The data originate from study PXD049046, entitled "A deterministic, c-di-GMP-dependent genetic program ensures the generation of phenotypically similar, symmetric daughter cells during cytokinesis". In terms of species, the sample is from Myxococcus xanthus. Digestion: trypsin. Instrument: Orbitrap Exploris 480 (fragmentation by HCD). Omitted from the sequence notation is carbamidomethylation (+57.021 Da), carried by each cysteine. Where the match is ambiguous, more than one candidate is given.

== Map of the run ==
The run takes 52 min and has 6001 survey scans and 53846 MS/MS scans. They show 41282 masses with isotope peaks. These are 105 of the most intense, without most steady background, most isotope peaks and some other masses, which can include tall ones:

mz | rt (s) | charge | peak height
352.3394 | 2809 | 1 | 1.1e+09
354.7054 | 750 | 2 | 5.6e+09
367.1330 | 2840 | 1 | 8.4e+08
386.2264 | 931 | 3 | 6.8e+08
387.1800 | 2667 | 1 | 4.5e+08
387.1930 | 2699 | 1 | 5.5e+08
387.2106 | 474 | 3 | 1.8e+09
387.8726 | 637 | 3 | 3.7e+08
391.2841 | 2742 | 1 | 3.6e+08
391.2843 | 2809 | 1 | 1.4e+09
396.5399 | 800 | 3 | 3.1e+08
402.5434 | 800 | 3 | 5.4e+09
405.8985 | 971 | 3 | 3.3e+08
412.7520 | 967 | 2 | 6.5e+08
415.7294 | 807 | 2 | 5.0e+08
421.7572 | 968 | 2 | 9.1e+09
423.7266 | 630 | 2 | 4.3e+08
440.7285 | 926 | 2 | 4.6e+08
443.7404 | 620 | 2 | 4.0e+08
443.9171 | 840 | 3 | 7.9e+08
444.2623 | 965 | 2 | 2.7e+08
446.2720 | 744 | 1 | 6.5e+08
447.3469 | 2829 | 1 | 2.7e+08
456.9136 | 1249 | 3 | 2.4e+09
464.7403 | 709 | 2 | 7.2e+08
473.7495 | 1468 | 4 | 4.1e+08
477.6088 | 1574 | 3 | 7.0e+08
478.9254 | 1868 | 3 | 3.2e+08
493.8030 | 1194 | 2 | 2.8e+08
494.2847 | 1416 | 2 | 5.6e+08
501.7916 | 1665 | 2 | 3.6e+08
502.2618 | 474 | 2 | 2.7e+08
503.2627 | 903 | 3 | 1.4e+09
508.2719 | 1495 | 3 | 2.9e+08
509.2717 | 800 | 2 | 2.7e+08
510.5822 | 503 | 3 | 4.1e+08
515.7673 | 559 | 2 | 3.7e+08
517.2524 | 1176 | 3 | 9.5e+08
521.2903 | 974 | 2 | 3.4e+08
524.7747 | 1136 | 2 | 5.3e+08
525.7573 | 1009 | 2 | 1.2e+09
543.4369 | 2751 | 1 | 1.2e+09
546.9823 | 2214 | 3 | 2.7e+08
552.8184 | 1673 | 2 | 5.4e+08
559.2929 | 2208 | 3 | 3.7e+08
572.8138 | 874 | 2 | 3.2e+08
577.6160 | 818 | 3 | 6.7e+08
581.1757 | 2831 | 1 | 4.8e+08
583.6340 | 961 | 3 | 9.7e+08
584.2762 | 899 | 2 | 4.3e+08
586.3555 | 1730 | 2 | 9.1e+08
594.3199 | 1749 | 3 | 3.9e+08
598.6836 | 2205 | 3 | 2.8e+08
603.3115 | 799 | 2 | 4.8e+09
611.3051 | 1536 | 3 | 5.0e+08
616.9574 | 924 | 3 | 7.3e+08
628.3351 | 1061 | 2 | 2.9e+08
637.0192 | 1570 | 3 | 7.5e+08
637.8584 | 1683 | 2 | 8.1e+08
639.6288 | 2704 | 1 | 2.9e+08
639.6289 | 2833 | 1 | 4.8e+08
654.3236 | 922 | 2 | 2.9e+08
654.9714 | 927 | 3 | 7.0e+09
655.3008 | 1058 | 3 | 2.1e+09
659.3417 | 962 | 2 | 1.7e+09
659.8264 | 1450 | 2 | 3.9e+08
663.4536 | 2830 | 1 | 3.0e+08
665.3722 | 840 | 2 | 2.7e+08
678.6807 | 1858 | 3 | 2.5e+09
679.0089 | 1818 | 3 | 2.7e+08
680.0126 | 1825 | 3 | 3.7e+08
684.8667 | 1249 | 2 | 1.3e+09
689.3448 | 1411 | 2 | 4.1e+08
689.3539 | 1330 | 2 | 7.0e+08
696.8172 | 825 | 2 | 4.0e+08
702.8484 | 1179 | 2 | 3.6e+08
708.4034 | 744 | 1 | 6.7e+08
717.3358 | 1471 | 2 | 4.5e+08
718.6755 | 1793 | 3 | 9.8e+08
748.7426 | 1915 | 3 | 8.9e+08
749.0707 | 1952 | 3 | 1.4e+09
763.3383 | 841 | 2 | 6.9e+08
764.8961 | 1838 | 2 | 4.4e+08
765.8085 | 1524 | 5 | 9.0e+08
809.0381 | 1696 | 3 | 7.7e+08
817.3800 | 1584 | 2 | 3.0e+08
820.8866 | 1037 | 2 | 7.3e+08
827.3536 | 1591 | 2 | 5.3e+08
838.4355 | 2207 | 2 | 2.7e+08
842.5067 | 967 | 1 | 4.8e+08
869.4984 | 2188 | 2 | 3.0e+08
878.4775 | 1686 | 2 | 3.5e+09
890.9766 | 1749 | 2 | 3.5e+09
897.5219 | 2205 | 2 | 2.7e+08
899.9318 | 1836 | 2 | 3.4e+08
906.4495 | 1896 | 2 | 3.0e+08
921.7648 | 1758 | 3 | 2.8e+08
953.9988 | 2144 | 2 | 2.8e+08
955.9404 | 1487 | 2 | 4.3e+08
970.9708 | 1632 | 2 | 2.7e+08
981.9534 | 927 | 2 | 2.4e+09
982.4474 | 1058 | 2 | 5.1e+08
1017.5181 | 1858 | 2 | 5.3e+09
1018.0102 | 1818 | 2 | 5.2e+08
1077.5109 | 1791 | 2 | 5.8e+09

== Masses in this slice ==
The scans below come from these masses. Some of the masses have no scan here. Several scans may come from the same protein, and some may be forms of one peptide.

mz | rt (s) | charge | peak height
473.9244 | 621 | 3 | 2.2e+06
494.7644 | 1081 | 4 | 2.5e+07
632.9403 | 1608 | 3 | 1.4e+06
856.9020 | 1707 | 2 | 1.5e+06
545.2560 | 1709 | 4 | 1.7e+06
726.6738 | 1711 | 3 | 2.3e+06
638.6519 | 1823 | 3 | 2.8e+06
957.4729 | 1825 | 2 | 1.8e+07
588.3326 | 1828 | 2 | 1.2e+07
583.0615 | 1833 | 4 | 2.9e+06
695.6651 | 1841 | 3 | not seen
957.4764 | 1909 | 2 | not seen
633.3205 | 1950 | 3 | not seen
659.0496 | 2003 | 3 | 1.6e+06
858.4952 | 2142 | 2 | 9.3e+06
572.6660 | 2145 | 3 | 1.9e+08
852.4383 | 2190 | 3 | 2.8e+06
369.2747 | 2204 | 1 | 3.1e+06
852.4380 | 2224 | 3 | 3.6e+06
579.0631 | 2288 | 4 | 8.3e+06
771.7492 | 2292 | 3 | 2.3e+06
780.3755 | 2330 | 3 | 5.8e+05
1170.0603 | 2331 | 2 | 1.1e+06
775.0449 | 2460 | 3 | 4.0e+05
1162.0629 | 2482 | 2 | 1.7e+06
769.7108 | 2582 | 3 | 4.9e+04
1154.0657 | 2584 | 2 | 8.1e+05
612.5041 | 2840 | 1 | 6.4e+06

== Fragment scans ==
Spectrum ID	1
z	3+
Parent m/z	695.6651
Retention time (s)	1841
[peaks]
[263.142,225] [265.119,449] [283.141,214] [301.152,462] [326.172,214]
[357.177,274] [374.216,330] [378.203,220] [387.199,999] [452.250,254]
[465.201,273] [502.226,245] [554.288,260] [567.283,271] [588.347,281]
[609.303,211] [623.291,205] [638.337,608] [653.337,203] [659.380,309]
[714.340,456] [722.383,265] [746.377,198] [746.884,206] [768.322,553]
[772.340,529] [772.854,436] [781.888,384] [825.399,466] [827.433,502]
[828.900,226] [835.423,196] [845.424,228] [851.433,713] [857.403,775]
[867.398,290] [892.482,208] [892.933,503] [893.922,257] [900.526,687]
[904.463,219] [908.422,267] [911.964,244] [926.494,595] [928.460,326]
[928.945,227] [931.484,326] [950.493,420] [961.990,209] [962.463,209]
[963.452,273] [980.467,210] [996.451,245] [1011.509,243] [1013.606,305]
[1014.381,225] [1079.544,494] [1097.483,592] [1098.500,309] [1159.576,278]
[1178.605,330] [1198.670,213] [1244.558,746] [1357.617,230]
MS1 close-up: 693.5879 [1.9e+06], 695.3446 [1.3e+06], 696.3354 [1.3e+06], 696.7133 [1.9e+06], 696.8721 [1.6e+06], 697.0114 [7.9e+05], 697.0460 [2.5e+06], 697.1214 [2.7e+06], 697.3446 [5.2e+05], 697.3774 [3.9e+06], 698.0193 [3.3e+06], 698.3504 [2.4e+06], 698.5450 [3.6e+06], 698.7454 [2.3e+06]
Fragment annotation: {"283.141": "b4-18", "301.152": "b4", "357.177": "int(AGID)", "387.199": "y3", "502.226": "y4", "768.322": "y6", "772.340": "y13^2", "828.900": "y14^2", "857.403": "y15^2", "867.398": "y7", "892.933": "y16^2", "928.460": "y17^2", "996.451": "y8", "1097.483": "y9", "1244.558": "y10", "1357.617": "y11"}
Potential peptides:
#1 SAAAAGIDALFTEVHEDPDR (99%)

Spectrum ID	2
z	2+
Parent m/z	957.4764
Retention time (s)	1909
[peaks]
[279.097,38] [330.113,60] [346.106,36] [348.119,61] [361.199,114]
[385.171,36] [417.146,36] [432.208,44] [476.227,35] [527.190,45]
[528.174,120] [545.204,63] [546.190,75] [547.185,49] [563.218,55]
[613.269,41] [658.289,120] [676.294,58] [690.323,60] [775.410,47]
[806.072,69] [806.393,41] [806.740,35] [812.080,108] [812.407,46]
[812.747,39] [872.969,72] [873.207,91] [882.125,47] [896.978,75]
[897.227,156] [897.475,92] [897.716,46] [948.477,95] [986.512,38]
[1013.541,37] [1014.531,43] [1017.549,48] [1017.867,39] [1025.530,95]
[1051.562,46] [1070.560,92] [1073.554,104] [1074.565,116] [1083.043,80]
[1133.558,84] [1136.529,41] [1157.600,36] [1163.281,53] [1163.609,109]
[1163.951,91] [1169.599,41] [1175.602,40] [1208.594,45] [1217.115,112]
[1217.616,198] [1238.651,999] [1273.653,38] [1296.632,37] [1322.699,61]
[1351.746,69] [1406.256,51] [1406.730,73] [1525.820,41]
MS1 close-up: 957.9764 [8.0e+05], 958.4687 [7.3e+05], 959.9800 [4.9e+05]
Fragment annotation: {"330.113": "b3-17", "361.199": "y2", "476.227": "y3", "545.204": "b5-18", "546.190": "b5-17", "563.218": "b5", "658.289": "b6-18", "676.294": "b6", "690.323": "y5", "775.410": "y14-18^2", "948.477": "precursor-18^2", "1013.541": "y8", "1070.560": "y9", "1238.651": "y11", "1351.746": "y12"}
Potential peptides:
#1 QAM[+15.9949]DTIPAGPIIVDDWR (90%)

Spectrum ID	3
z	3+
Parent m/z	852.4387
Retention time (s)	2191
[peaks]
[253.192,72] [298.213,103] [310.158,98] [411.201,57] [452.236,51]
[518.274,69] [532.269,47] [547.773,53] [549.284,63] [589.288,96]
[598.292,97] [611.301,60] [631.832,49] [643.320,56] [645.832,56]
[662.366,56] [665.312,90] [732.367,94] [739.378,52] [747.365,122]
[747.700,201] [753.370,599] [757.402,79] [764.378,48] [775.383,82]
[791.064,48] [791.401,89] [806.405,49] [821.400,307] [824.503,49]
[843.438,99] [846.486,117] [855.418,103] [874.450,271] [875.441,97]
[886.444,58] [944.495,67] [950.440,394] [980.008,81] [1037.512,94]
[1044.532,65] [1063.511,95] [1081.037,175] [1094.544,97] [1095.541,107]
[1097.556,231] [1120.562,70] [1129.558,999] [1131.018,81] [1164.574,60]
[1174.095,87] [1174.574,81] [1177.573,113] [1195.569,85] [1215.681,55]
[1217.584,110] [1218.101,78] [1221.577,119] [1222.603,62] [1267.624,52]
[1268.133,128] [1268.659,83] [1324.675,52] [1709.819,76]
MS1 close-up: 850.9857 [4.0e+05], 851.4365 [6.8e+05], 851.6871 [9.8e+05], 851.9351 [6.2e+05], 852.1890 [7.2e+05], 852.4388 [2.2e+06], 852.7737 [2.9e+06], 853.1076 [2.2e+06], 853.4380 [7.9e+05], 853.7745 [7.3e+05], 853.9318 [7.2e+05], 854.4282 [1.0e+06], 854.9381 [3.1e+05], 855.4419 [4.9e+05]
Fragment annotation: {"298.213": "b3", "411.201": "y7^2", "452.236": "int(PK[+226.0776])", "518.274": "y4", "532.269": "y9^2", "549.284": "int(PPK[+226.0776])", "611.301": "y11^2", "662.366": "int(LPPK[+226.0776])", "665.312": "y5", "753.370": "y18^3", "757.402": "y7-64", "764.378": "y6", "775.383": "int(PPK[+226.0776]PE)", "791.064": "y19^3", "791.401": "y19^3 iso1", "821.400": "y7", "846.486": "b6", "855.418": "y15^2", "874.450": "int(PPK[+226.0776]PEV)", "886.444": "y8-64", "950.440": "y8", "1063.511": "y9", "1081.037": "y17^2", "1097.556": "y18-64^2", "1120.562": "y18-18^2", "1129.558": "y18^2", "1164.574": "y10", "1177.573": "y19-17^2", "1221.577": "y11", "1709.819": "y15"}
Potential peptides:
#1 IALPPK[+226.0776]PEVYGTIEGVM[+15.9949]SHFK (90%)

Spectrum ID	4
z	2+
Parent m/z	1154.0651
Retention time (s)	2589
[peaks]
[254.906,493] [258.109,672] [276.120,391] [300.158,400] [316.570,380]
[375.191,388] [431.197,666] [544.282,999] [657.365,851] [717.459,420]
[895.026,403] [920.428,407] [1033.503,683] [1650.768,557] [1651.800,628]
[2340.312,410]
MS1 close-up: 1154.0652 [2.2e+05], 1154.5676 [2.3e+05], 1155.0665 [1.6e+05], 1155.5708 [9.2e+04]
Fragment annotation: {"258.109": "y2-18", "276.120": "y2", "300.158": "int(LAD)", "375.191": "y3", "431.197": "b4", "544.282": "b5", "657.365": "b6", "1650.768": "y15"}
Potential peptides:
#1 MLADLIPTFDTINMIGGEVEQ (90%)

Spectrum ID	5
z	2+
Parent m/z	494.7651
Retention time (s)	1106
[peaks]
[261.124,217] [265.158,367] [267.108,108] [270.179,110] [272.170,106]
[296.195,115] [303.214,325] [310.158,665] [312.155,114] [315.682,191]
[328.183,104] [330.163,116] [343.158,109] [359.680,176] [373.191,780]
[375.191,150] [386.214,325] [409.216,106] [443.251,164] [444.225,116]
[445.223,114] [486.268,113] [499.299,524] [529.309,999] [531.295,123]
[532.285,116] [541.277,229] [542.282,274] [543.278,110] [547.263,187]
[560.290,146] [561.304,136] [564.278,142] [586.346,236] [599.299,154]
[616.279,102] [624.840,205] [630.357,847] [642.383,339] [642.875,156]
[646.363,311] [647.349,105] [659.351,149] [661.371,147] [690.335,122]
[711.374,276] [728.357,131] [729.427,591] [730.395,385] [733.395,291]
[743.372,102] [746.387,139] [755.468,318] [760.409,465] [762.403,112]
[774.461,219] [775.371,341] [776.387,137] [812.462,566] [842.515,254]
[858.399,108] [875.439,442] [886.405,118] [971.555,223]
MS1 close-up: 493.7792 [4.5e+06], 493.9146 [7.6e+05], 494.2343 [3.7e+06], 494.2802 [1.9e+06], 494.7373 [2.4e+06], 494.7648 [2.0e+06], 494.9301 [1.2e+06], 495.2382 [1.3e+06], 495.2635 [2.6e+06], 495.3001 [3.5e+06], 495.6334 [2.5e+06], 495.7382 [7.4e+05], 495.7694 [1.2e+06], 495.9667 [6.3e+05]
Fragment annotation: none made
Potential peptides: not identified
Part of the spectrum fits: AKLTVEIVTPEKR (3+, m/z 495.30): y2 303.214, y4 529.309, y5 630.357, b6 642.383, y6 729.427, b7 755.468, y7 842.515, y8 971.555

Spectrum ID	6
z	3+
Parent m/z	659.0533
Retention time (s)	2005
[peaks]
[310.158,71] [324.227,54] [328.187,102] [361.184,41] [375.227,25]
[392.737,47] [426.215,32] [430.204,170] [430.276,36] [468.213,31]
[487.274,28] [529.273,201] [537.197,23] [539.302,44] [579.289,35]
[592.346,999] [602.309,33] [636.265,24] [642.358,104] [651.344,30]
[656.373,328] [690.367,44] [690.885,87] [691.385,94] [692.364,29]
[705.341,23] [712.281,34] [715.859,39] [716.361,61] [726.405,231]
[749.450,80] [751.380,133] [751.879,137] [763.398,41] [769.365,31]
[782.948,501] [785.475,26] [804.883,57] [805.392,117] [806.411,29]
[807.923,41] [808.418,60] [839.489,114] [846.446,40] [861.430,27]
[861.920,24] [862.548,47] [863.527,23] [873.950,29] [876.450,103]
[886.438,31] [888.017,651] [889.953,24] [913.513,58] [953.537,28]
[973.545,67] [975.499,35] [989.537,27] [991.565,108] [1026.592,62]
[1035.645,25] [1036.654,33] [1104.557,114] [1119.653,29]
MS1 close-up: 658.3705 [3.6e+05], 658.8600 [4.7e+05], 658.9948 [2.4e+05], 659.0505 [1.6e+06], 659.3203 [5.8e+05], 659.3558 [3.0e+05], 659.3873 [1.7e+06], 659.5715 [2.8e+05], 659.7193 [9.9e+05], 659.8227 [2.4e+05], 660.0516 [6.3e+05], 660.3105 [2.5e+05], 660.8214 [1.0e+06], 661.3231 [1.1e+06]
Fragment annotation: {"324.227": "int(PII)", "392.737": "y7^2", "430.276": "y4", "539.302": "int(IAK[+226.0776])", "592.346": "y14^3", "656.373": "y6", "690.885": "y10^2", "691.385": "y10^2 iso1", "726.405": "y11^2", "782.948": "y12^2", "839.489": "y13^2", "888.017": "y14^2", "913.513": "y8", "1026.592": "y9"}
Potential peptides:
#1 TVPIIAK[+226.0776]LEKPEAIAR (90%)

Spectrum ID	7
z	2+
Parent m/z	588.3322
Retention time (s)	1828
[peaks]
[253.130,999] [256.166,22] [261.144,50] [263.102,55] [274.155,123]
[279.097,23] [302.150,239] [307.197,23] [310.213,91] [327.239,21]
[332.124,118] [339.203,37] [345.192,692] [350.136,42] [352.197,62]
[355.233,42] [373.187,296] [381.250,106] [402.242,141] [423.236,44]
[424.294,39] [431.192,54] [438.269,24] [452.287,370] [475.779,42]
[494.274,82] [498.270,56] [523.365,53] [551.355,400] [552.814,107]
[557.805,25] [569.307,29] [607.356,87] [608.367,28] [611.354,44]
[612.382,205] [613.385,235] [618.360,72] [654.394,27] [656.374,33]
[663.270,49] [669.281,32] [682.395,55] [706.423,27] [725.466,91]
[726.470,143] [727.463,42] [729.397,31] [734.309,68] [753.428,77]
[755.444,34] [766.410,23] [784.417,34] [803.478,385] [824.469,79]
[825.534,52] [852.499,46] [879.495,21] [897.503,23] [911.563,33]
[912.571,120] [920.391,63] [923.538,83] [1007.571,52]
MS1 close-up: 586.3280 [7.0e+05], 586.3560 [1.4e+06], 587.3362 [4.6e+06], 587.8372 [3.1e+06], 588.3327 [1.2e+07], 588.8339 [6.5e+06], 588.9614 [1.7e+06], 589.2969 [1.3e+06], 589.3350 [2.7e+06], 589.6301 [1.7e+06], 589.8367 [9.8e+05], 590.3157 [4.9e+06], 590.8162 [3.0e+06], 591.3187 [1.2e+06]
Fragment annotation: {"253.130": "y2", "256.166": "int(LAA)", "302.150": "int(PGF)", "310.213": "int(PVL)", "339.203": "int(AAVP)", "345.192": "a4", "352.197": "y3", "355.233": "int(VLAA)", "373.187": "b4", "381.250": "int(PVLA)", "402.242": "y8^2", "423.236": "y4", "452.287": "int(PVLAA)", "475.779": "y9^2", "494.274": "y5", "498.270": "int(PGFPV)", "551.355": "int(PVLAAV)", "552.814": "y11^2", "569.307": "b6", "607.356": "y6", "611.354": "int(PGFPVL)", "654.394": "a7", "682.395": "b7", "706.423": "y7", "753.428": "b8", "803.478": "y8", "824.469": "b9", "923.538": "b10", "1007.571": "y10"}
Potential peptides:
#1 APGFPVLAAVPH (99%)

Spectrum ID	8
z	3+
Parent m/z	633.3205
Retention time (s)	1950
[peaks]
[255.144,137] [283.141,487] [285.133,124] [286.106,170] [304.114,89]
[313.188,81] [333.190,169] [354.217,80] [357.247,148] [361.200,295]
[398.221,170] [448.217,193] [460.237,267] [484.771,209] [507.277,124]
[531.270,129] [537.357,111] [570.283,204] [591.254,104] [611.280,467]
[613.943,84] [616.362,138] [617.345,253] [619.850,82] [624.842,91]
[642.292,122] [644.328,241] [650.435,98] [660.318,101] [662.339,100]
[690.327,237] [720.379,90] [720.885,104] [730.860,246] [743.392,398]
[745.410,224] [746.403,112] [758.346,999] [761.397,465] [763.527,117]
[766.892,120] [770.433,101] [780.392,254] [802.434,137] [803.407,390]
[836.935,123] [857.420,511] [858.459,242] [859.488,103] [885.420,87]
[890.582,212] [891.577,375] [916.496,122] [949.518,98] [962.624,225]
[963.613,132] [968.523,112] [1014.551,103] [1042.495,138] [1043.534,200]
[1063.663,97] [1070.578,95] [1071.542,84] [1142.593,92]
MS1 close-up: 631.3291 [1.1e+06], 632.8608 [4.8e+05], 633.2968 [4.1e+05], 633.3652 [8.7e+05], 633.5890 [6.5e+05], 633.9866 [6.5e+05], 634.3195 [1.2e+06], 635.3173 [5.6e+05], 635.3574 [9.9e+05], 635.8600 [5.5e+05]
Compared with scan 2, this peptide measures about 16.00 Da lighter. Recurring here: that scan's y2, y5 and y9.
Fragment annotation: {"361.200": "y2", "507.277": "y8^2", "591.254": "y4", "642.292": "b6-18", "690.327": "y5", "803.407": "y6", "885.420": "b9", "916.496": "y7", "1070.578": "y9"}
Potential peptides:
#1 QAMDTIPAGPIIVDDWR (90%)
Likely interfering peptide: FHLYTVPGQVFYDASR (3+, m/z 633.98): y3 333.190, b3 398.221, y4 448.217, y5 611.280, b6 761.397, y7 857.420, b7 858.459, y9 1042.495, b9 1043.534

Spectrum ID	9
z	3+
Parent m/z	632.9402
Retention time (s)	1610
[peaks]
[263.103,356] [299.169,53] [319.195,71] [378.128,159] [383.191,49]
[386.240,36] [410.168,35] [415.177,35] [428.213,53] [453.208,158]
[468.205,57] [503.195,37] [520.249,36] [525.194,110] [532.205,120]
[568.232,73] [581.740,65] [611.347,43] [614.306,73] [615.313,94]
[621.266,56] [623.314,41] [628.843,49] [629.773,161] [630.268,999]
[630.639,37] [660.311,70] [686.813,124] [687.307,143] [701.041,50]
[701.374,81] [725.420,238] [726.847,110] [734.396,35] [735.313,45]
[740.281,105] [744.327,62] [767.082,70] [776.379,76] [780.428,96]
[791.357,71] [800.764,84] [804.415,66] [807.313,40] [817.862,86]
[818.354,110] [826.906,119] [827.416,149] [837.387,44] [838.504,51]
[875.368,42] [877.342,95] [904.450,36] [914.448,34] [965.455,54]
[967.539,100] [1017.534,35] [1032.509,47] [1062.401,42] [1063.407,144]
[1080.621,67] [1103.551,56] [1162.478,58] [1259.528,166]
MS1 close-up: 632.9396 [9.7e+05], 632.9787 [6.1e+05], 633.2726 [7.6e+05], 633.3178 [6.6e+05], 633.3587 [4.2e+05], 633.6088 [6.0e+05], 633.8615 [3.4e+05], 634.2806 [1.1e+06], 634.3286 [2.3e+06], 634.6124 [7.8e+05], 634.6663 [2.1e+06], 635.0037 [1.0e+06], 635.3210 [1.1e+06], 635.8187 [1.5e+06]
Fragment annotation: {"263.103": "b2", "378.128": "int(DFD)", "383.191": "int(PVGE)", "410.168": "b3", "453.208": "y3", "520.249": "int(PVGEH)", "525.194": "b4", "532.205": "y9^2", "568.232": "y4", "581.740": "y10^2", "621.266": "y11-18^2", "630.268": "y11^2", "686.813": "y12^2", "735.313": "y13-18^2", "740.281": "y6", "744.327": "y13^2", "817.862": "y14^2", "875.368": "y15^2", "877.342": "y7", "1063.407": "y9", "1162.478": "y10", "1259.528": "y11"}
Potential peptides:
#1 FDFDIPVGEHGDN[+0.9840]YDR (99%)

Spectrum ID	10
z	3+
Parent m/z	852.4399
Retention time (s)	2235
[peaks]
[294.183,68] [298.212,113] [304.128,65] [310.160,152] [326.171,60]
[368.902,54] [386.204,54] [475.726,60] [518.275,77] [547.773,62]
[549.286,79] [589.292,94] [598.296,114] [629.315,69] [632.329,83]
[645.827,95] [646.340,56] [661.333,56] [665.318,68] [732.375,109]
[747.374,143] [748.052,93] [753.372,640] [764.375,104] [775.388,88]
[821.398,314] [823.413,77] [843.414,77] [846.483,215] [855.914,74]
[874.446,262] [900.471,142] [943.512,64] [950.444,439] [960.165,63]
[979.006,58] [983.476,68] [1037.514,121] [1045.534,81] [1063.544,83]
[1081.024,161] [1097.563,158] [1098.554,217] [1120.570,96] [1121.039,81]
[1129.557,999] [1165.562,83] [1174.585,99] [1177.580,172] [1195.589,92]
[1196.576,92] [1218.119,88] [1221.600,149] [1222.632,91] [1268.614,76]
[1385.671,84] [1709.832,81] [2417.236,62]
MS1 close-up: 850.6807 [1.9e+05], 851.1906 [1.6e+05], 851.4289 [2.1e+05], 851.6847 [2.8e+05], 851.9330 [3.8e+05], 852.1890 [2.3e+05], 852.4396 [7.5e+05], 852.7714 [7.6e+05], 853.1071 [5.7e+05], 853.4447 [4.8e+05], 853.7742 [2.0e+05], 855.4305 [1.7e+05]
Same precursor as scan 3. Recurring here: that scan's y6, y7, y8, y11, y15, y17^2, y18^2 and y18^3.
Fragment annotation: {"294.183": "y2", "298.212": "b3", "326.171": "int(PEV)", "475.726": "y8^2", "518.275": "y4", "549.286": "int(PPK[+226.0776])", "646.340": "int(PPK[+226.0776]P)", "665.318": "y5", "753.372": "y18^3", "764.375": "y6", "775.388": "int(PPK[+226.0776]PE)", "821.398": "y7", "846.483": "b6", "950.444": "y8", "1045.534": "y9-18", "1063.544": "y9", "1081.024": "y17^2", "1097.563": "y18-64^2", "1120.570": "y18-18^2", "1121.039": "y18-17^2", "1129.557": "y18^2", "1177.580": "y19-17^2", "1196.576": "b20-17^2", "1221.600": "y11", "1709.832": "y15"}
Potential peptides:
#1 IALPPK[+226.0776]PEVYGTIEGVM[+15.9949]SHFK (90%)

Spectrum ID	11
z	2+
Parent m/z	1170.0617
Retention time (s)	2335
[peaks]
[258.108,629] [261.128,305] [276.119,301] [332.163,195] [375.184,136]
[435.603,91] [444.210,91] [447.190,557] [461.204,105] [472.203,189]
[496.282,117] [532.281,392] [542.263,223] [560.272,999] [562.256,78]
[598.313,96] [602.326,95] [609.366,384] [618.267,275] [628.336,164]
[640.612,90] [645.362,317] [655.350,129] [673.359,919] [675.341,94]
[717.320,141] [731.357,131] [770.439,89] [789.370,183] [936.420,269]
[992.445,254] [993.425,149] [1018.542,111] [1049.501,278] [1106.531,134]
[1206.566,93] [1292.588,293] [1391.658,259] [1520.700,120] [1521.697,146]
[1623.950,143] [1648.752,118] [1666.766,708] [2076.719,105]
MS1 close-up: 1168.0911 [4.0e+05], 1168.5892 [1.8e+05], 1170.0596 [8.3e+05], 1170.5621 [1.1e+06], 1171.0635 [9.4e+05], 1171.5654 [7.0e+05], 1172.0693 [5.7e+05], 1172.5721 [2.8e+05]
Fragment annotation: {"258.108": "y2-18", "261.128": "b2", "276.119": "y2", "332.163": "b3", "375.184": "y3", "444.210": "int(DTIN)", "447.190": "b4", "461.204": "int(PTFD)", "532.281": "a5", "542.263": "b5-18", "560.272": "b5", "618.267": "y6", "645.362": "a6", "655.350": "b6-18", "673.359": "b6", "731.357": "y7", "992.445": "y9", "1018.542": "b9", "1206.566": "y11", "1648.752": "y15-18", "1666.766": "y15"}
Potential peptides:
#1 M[+15.9949]LADLIPTFDTINM[+15.9949]IGGEVEQ (99%)

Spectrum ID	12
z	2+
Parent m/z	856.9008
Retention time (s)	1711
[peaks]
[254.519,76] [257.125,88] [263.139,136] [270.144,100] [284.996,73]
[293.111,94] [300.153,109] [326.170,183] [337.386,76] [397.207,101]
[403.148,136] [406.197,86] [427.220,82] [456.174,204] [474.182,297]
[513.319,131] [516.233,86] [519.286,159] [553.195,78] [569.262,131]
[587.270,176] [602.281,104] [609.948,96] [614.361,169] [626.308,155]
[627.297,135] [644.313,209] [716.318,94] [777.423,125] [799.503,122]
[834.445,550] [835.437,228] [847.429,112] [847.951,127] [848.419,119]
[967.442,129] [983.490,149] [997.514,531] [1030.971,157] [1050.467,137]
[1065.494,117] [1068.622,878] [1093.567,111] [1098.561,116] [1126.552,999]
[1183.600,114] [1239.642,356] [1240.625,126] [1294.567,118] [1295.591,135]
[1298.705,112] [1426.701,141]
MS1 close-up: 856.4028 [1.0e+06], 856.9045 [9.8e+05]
Fragment annotation: {"403.148": "b4", "406.197": "int(IEY)", "456.174": "b5-18", "474.182": "b5", "513.319": "y5", "569.262": "b6-18", "587.270": "b6", "614.361": "y6", "716.318": "b7", "777.423": "y7", "834.445": "y8", "997.514": "y9", "1126.552": "y10", "1239.642": "y11"}
Potential peptides:
#1 SAEDAIEYGYTGPALR (90%)

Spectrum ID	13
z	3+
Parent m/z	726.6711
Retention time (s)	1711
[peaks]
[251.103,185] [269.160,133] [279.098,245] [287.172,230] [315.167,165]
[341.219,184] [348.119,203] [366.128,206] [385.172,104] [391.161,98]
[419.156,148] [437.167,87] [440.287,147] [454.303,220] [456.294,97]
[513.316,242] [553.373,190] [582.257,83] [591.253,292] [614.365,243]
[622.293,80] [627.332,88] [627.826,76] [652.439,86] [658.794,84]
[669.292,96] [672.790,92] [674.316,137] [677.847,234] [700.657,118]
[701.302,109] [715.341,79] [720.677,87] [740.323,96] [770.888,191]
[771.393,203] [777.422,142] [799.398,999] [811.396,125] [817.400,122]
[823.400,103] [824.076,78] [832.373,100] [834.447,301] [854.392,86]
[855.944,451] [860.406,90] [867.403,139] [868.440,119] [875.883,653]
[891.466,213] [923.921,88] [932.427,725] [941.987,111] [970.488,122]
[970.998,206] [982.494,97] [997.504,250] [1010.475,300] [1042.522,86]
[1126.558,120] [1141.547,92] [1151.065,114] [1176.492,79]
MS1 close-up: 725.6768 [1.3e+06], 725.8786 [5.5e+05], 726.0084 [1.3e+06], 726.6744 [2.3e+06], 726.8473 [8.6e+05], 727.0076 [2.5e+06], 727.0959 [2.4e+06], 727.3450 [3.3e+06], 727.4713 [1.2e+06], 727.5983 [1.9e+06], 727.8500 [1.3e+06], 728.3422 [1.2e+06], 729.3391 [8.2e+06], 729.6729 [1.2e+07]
Against scan 12, this peptide measures about 465.20 Da heavier. Shared peaks include scan 12's y5, y6, y7, y8, y9 and y10.
Fragment annotation: {"287.172": "a4", "315.167": "b4", "456.294": "y4", "513.316": "y5", "614.365": "y6", "720.677": "precursor-18^3", "777.422": "y7", "832.373": "y15^2", "834.447": "y8", "875.883": "y16^2", "923.921": "y17-17^2", "932.427": "y17^2", "997.504": "y9", "1010.475": "y19^2", "1126.558": "y10"}
Potential peptides:
#1 GTGVISAEDAIEYGYTGPALR, carrying a calcium ion in place of two protons (+37.947 Da) at an undetermined site (90%)

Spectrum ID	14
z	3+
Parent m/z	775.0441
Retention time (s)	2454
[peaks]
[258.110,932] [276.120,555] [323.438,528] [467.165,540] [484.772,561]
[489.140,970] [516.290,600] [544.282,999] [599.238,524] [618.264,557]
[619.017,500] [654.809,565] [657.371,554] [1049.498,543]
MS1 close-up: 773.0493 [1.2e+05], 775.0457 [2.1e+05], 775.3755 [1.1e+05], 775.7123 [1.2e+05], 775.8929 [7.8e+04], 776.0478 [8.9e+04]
Against scan 11, this peptide measures about 16.00 Da lighter. The peaks in common include that scan's y2 and y6. Shifted by that mass: scan 11's b5 to 544.282, b6 to 657.371.
Fragment annotation: {"258.110": "y2-18", "276.120": "y2", "544.282": "b5", "618.264": "y6", "657.371": "b6"}
Potential peptides:
#1 MLADLIPTFDTINM[+15.9949]IGGEVEQ (60%)
#2 something unlisted (40%)

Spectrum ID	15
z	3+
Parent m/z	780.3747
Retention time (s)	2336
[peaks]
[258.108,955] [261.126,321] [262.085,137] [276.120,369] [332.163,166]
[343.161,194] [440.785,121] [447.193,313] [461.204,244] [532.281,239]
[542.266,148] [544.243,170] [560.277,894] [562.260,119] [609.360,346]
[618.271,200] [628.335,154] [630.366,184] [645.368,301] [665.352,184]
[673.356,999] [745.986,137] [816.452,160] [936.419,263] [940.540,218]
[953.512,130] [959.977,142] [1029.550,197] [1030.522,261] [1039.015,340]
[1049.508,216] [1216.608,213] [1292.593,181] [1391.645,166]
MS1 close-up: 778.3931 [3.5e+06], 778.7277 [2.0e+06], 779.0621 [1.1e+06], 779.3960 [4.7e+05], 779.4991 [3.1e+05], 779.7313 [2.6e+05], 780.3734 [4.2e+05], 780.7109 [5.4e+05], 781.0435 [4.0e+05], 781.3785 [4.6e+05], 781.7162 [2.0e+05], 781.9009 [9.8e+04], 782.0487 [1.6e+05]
The same neutral mass as scan 11, at another charge and at about the same time. Recurring here: scan 11's b2, b3, b4, b5, b6, y2 and y6.
Fragment annotation: {"258.108": "y2-18", "261.126": "b2", "262.085": "int(NM[+15.9949])", "276.120": "y2", "332.163": "b3", "343.161": "int(GGEV)", "447.193": "b4", "461.204": "int(PTFD)", "532.281": "a5", "542.266": "b5-18", "560.277": "b5", "609.360": "b6-64", "618.271": "y6", "673.356": "b6"}
Potential peptides:
#1 M[+15.9949]LADLIPTFDTINM[+15.9949]IGGEVEQ (90%)

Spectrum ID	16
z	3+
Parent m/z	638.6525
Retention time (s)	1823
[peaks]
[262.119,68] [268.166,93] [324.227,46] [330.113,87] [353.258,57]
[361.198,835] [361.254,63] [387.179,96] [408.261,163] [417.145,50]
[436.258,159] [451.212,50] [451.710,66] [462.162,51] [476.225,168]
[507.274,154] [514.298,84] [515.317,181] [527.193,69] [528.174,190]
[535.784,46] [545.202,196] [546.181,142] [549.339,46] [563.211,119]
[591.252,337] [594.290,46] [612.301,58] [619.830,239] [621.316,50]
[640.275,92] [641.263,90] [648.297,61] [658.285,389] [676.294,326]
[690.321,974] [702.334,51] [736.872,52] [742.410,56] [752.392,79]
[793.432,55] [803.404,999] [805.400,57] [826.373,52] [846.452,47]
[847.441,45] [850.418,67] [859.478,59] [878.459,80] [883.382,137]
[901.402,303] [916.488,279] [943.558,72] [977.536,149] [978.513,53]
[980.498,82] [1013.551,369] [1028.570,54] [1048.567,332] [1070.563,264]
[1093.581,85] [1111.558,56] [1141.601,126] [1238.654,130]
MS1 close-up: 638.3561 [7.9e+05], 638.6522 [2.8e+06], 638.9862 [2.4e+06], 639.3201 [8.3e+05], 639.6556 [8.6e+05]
The same neutral mass as scan 2, at another charge. The peaks in common include that scan's b5, b6, y2, y3, y5, y9 and y11.
Fragment annotation: {"268.166": "int(GPI)", "324.227": "int(PII)", "330.113": "b3-17", "361.198": "y2", "436.258": "int(PAGPI)", "462.162": "b4", "476.225": "y3", "507.274": "y8^2", "535.784": "y9^2", "545.202": "b5-18", "546.181": "b5-17", "549.339": "int(PAGPII)", "563.211": "b5", "591.252": "y4", "612.301": "b6-64", "619.830": "y11^2", "648.297": "a6", "658.285": "b6-18", "676.294": "b6", "690.321": "y5", "803.404": "y6", "826.373": "b8-18", "901.402": "b9", "916.488": "y7", "1070.563": "y9", "1141.601": "y10", "1238.654": "y11"}
Potential peptides:
#1 QAM[+15.9949]DTIPAGPIIVDDWR (99%)

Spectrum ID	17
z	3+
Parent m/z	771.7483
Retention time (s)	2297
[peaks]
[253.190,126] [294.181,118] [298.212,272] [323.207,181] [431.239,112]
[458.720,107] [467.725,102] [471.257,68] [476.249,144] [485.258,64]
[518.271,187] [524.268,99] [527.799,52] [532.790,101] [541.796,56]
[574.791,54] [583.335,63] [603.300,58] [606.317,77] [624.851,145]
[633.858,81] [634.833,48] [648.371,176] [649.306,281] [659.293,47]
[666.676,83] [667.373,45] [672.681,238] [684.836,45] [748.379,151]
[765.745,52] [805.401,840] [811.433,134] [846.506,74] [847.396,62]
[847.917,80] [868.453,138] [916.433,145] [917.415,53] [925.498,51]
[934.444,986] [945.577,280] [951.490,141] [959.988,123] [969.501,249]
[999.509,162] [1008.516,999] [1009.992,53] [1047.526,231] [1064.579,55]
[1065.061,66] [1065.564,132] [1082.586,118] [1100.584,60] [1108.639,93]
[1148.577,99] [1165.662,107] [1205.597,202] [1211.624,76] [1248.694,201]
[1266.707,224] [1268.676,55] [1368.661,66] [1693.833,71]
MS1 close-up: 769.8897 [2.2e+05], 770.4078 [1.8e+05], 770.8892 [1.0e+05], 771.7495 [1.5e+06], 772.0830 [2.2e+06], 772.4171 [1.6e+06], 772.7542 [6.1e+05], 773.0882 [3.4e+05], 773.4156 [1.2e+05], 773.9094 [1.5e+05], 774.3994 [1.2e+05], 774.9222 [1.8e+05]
Relative to scan 3, this peptide measures about 242.07 Da lighter. The peaks in common include scan 3's b3 and y4. Moved by the same mass, divided by the ion's charge: that scan's y17^2 to 959.988, y18^2 to 1008.516, y18^3 to 672.681.
Fragment annotation: {"294.181": "y2", "298.212": "b3", "323.207": "int(PPK)", "431.239": "y3", "458.720": "y8-18^2", "467.725": "y8^2", "518.271": "y4", "524.268": "y9^2", "574.791": "y10^2", "583.335": "b11^2", "603.300": "y11^2", "624.851": "b12-18^2", "633.858": "b12^2", "648.371": "int(PPKPEV)", "649.306": "y5", "672.681": "y18^3", "684.836": "y12^2", "748.379": "y6", "765.745": "precursor-18^3", "805.401": "y7", "846.506": "b8", "916.433": "y8-18", "917.415": "y8-17", "934.444": "y8", "945.577": "b9", "959.988": "y17^2", "999.509": "y18-18^2", "1008.516": "y18^2", "1047.526": "y9", "1065.061": "y19^2", "1065.564": "y19^2 iso1", "1100.584": "y20^2", "1108.639": "b10", "1148.577": "y10", "1165.662": "b11", "1205.597": "y11", "1248.694": "b12-18", "1266.707": "b12", "1368.661": "y12", "1693.833": "y15"}
Potential peptides:
#1 IALPPKPEVYGTIEGVMSHFK (99%)

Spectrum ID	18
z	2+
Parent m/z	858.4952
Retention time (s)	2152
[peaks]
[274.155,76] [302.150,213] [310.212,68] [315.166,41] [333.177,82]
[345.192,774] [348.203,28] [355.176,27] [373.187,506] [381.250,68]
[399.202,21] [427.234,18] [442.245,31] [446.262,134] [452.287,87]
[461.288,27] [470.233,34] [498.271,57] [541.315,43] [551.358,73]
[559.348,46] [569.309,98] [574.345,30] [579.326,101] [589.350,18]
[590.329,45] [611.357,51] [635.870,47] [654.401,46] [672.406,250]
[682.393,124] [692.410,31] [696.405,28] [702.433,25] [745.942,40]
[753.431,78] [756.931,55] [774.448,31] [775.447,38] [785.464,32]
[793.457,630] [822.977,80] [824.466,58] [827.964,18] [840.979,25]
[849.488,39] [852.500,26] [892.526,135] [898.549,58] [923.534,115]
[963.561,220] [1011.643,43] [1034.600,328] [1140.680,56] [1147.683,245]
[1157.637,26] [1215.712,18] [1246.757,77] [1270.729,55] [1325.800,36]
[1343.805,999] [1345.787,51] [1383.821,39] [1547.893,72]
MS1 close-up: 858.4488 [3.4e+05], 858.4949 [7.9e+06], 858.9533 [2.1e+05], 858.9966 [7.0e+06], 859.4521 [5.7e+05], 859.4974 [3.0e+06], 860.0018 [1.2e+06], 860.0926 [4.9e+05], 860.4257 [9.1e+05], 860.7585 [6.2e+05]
Relative to scan 7, this peptide measures about 540.33 Da heavier. Shared peaks include that scan's b4, b6, b7, b8, b9 and b10. Moved by the same mass: scan 7's y2 to 793.457 (y7 here), y3 to 892.526 (y8 here), y4 to 963.561 (y9 here), y5 to 1034.600 (y10 here), y6 to 1147.683 (y11 here).
Fragment annotation: {"302.150": "int(PGF)", "310.212": "int(PVL)", "315.166": "y3-18", "333.177": "y3", "345.192": "a4", "348.203": "int(PHI)", "355.176": "b4-18", "373.187": "b4", "381.250": "int(PVLA)", "399.202": "int(PGFP)", "446.262": "y4", "452.287": "int(PVLAA)", "461.288": "int(PHII)", "498.271": "int(PGFPV)", "541.315": "a6", "551.358": "int(PVLAAV)", "559.348": "y5", "569.309": "b6", "574.345": "y11^2", "579.326": "b12^2", "590.329": "int(PHIIE)", "611.357": "int(PGFPVL)", "635.870": "b13^2", "654.401": "a7", "672.406": "y13^2", "682.393": "b7", "692.410": "b14^2", "696.405": "y6", "745.942": "y14^2", "753.431": "b8", "756.931": "b15^2", "774.448": "y15^2", "775.447": "y7-18", "793.457": "y7", "822.977": "y16^2", "824.466": "b9", "849.488": "precursor-18^2", "892.526": "y8", "923.534": "b10", "963.561": "y9", "1034.600": "y10", "1147.683": "y11", "1157.637": "b12", "1246.757": "y12", "1270.729": "b13", "1325.800": "y13-18", "1343.805": "y13", "1383.821": "b14", "1547.893": "y15"}
Potential peptides:
#1 APGFPVLAAVPHIIEGK (99%)

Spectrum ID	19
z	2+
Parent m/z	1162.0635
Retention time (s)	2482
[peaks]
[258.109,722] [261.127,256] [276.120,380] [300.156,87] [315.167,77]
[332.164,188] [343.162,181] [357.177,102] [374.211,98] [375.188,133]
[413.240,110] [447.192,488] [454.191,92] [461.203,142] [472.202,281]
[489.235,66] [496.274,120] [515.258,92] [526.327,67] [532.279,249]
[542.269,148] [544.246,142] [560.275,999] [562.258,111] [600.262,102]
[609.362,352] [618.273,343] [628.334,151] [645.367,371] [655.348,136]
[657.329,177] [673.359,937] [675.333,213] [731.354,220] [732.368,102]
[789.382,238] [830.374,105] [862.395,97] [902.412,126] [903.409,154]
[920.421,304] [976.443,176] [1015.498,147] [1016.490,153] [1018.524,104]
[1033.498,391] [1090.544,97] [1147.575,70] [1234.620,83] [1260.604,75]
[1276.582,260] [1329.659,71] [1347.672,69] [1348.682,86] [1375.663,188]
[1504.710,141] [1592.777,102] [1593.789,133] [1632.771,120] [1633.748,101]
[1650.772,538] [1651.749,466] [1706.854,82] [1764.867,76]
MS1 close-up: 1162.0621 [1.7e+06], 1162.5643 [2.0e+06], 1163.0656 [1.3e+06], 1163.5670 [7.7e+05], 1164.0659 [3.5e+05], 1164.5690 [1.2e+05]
Compared with scan 15, this peptide measures about 15.99 Da lighter. The peaks in common include that scan's b2, b3, b4, b5, b6, y2 and y6.
Fragment annotation: {"258.109": "y2-18", "261.127": "b2", "276.120": "y2", "300.156": "int(LAD)", "332.164": "b3", "343.162": "int(GGEV)", "357.177": "y3-18", "375.188": "y3", "413.240": "int(LADL)", "447.192": "b4", "461.203": "int(PTFD)", "496.274": "b5-64", "532.279": "a5", "542.269": "b5-18", "560.275": "b5", "600.262": "y6-18", "609.362": "b6-64", "618.273": "y6", "645.367": "a6", "655.348": "b6-18", "673.359": "b6", "675.333": "int(PTFDTI)", "731.354": "y7", "862.395": "y8", "976.443": "y9", "1018.524": "b9", "1234.620": "b11", "1329.659": "b12-18", "1347.672": "b12", "1348.682": "b12 iso1", "1592.777": "b14", "1593.789": "b14 iso1", "1632.771": "y15-18", "1633.748": "y15-17", "1650.772": "y15"}
Potential peptides:
#1 M[+15.9949]LADLIPTFDTINMIGGEVEQ (99%)

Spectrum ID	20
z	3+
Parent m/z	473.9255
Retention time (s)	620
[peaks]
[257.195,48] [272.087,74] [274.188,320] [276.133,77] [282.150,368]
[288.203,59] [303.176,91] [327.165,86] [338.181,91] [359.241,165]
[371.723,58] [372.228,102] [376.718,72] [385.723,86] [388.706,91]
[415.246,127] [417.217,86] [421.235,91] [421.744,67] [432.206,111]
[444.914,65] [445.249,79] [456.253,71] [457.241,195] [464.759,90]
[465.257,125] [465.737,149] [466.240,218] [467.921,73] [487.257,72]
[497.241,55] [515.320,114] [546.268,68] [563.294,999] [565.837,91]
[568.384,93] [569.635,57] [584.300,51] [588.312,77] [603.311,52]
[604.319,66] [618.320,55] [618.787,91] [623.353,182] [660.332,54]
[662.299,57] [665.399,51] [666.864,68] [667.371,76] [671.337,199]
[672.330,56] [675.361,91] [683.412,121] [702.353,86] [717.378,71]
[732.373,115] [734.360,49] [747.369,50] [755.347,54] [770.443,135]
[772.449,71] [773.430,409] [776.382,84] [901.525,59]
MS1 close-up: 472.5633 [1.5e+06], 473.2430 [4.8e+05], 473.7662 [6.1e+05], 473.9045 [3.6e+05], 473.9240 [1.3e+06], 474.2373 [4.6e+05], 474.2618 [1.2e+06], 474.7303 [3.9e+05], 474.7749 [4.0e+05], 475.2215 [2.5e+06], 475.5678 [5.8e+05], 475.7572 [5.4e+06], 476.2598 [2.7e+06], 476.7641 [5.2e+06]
Fragment annotation: {"272.087": "b3-18", "282.150": "y4^2", "303.176": "y2", "432.206": "int(SDTK)", "444.914": "y11^3", "445.249": "y11^3 iso1", "466.240": "y3", "467.921": "precursor-18^3", "546.268": "y4-17", "563.294": "y4", "565.837": "y9^2", "623.353": "y10^2", "666.864": "y11^2", "667.371": "y11^2 iso1", "773.430": "y6", "901.525": "y7"}
Potential peptides:
#1 SSDTKKPLPYQR (99%)

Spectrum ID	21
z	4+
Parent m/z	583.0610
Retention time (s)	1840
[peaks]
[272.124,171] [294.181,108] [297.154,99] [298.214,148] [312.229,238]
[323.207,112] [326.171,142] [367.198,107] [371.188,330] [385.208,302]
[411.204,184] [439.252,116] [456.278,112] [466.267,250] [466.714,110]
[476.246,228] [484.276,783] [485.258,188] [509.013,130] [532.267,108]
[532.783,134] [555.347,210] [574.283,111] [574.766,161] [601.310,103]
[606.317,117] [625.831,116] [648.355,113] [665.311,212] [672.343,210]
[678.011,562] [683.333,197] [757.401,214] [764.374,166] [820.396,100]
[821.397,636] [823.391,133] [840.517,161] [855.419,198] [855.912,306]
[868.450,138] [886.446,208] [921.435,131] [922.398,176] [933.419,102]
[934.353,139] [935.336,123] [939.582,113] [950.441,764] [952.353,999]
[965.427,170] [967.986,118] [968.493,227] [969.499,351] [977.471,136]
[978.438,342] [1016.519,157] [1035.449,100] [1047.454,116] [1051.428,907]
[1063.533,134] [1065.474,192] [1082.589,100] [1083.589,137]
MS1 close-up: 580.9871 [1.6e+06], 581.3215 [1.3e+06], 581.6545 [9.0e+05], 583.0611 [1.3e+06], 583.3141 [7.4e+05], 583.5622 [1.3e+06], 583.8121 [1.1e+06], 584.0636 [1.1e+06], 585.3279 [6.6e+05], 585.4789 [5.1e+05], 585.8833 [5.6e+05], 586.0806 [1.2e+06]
Against scan 17, the neutral mass is about 15.99 Da heavier. Recurring here: scan 17's b3 and y2. Shifted by that mass: that scan's y5 to 665.311, y6 to 764.374, y7 to 821.397, y8 to 950.441, y9 to 1063.533.
Fragment annotation: {"294.181": "y2", "298.214": "b3", "323.207": "int(PPK)", "326.171": "int(PEV)", "411.204": "y7^2", "466.714": "y8-18^2", "532.267": "y9^2", "574.283": "y10-17^2", "601.310": "y5-64", "665.311": "y5", "678.011": "y18^3", "757.401": "y7-64", "764.374": "y6", "821.397": "y7", "855.419": "y15^2", "886.446": "y8-64", "933.419": "y8-17", "950.441": "y8", "967.986": "y17^2", "968.493": "y17^2 iso1", "1016.519": "y18^2", "1063.533": "y9"}
Potential peptides:
#1 IALPPKPEVYGTIEGVM[+15.9949]SHFK (90%)

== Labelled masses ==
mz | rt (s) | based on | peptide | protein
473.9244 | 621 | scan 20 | SSDTKKPLPYQR | pyrH
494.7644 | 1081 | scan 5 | unknown | -
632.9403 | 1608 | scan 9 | FDFDIPVGEHGDN[+0.9840]YDR | nuoD
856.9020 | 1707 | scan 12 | SAEDAIEYGYTGPALR | nuoD
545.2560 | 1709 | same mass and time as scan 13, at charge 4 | GTGVISAEDAIEYGYTGPALR with a calcium ion in place of two protons (+37.947 Da); the site is not settled | nuoD
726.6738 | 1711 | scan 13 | GTGVISAEDAIEYGYTGPALR plus a calcium ion in place of two protons (+37.947 Da), site not determined | nuoD
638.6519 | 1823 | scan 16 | QAM[+15.9949]DTIPAGPIIVDDWR | nuoD
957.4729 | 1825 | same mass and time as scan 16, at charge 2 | QAM[+15.9949]DTIPAGPIIVDDWR | nuoD
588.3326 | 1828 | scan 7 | APGFPVLAAVPH | nuoD
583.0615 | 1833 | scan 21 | IALPPKPEVYGTIEGVM[+15.9949]SHFK | nuoD
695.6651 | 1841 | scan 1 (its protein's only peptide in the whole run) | SAAAAGIDALFTEVHEDPDR | kdsA (rests on one peptide)
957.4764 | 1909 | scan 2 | QAM[+15.9949]DTIPAGPIIVDDWR | nuoD
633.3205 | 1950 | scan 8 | QAMDTIPAGPIIVDDWR | nuoD
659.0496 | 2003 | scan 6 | TVPIIAK[+226.0776]LEKPEAIAR | pyk
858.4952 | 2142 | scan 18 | APGFPVLAAVPHIIEGK | nuoD
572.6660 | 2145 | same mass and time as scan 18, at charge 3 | APGFPVLAAVPHIIEGK | nuoD
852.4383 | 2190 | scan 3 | IALPPK[+226.0776]PEVYGTIEGVM[+15.9949]SHFK | nuoD
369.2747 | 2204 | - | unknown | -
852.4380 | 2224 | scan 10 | IALPPK[+226.0776]PEVYGTIEGVM[+15.9949]SHFK | nuoD
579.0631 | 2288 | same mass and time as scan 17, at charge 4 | IALPPKPEVYGTIEGVMSHFK | nuoD
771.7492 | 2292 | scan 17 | IALPPKPEVYGTIEGVMSHFK | nuoD
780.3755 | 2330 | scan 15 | M[+15.9949]LADLIPTFDTINM[+15.9949]IGGEVEQ | nuoD
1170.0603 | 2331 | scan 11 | M[+15.9949]LADLIPTFDTINM[+15.9949]IGGEVEQ | nuoD
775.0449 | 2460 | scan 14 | MLADLIPTFDTINM[+15.9949]IGGEVEQ (uncertain) | nuoD, if the peptide is right
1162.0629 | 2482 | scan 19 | M[+15.9949]LADLIPTFDTINMIGGEVEQ | nuoD
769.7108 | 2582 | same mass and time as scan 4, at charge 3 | MLADLIPTFDTINMIGGEVEQ | nuoD
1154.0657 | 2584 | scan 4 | MLADLIPTFDTINMIGGEVEQ | nuoD
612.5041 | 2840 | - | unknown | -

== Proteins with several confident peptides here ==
- Scans 2, 3, 4, 7, 8, 9, 10, 11, 12, 13, 15, 16, 17, 18, 19 and 21: 8 peptides of NADH-quinone oxidoreductase subunit D (nuoD, Q1D8S7). These scans cover residues 226-246, 266-281, 298-335 and 378-415 of its 415 residues. Scan 14 may belong here too.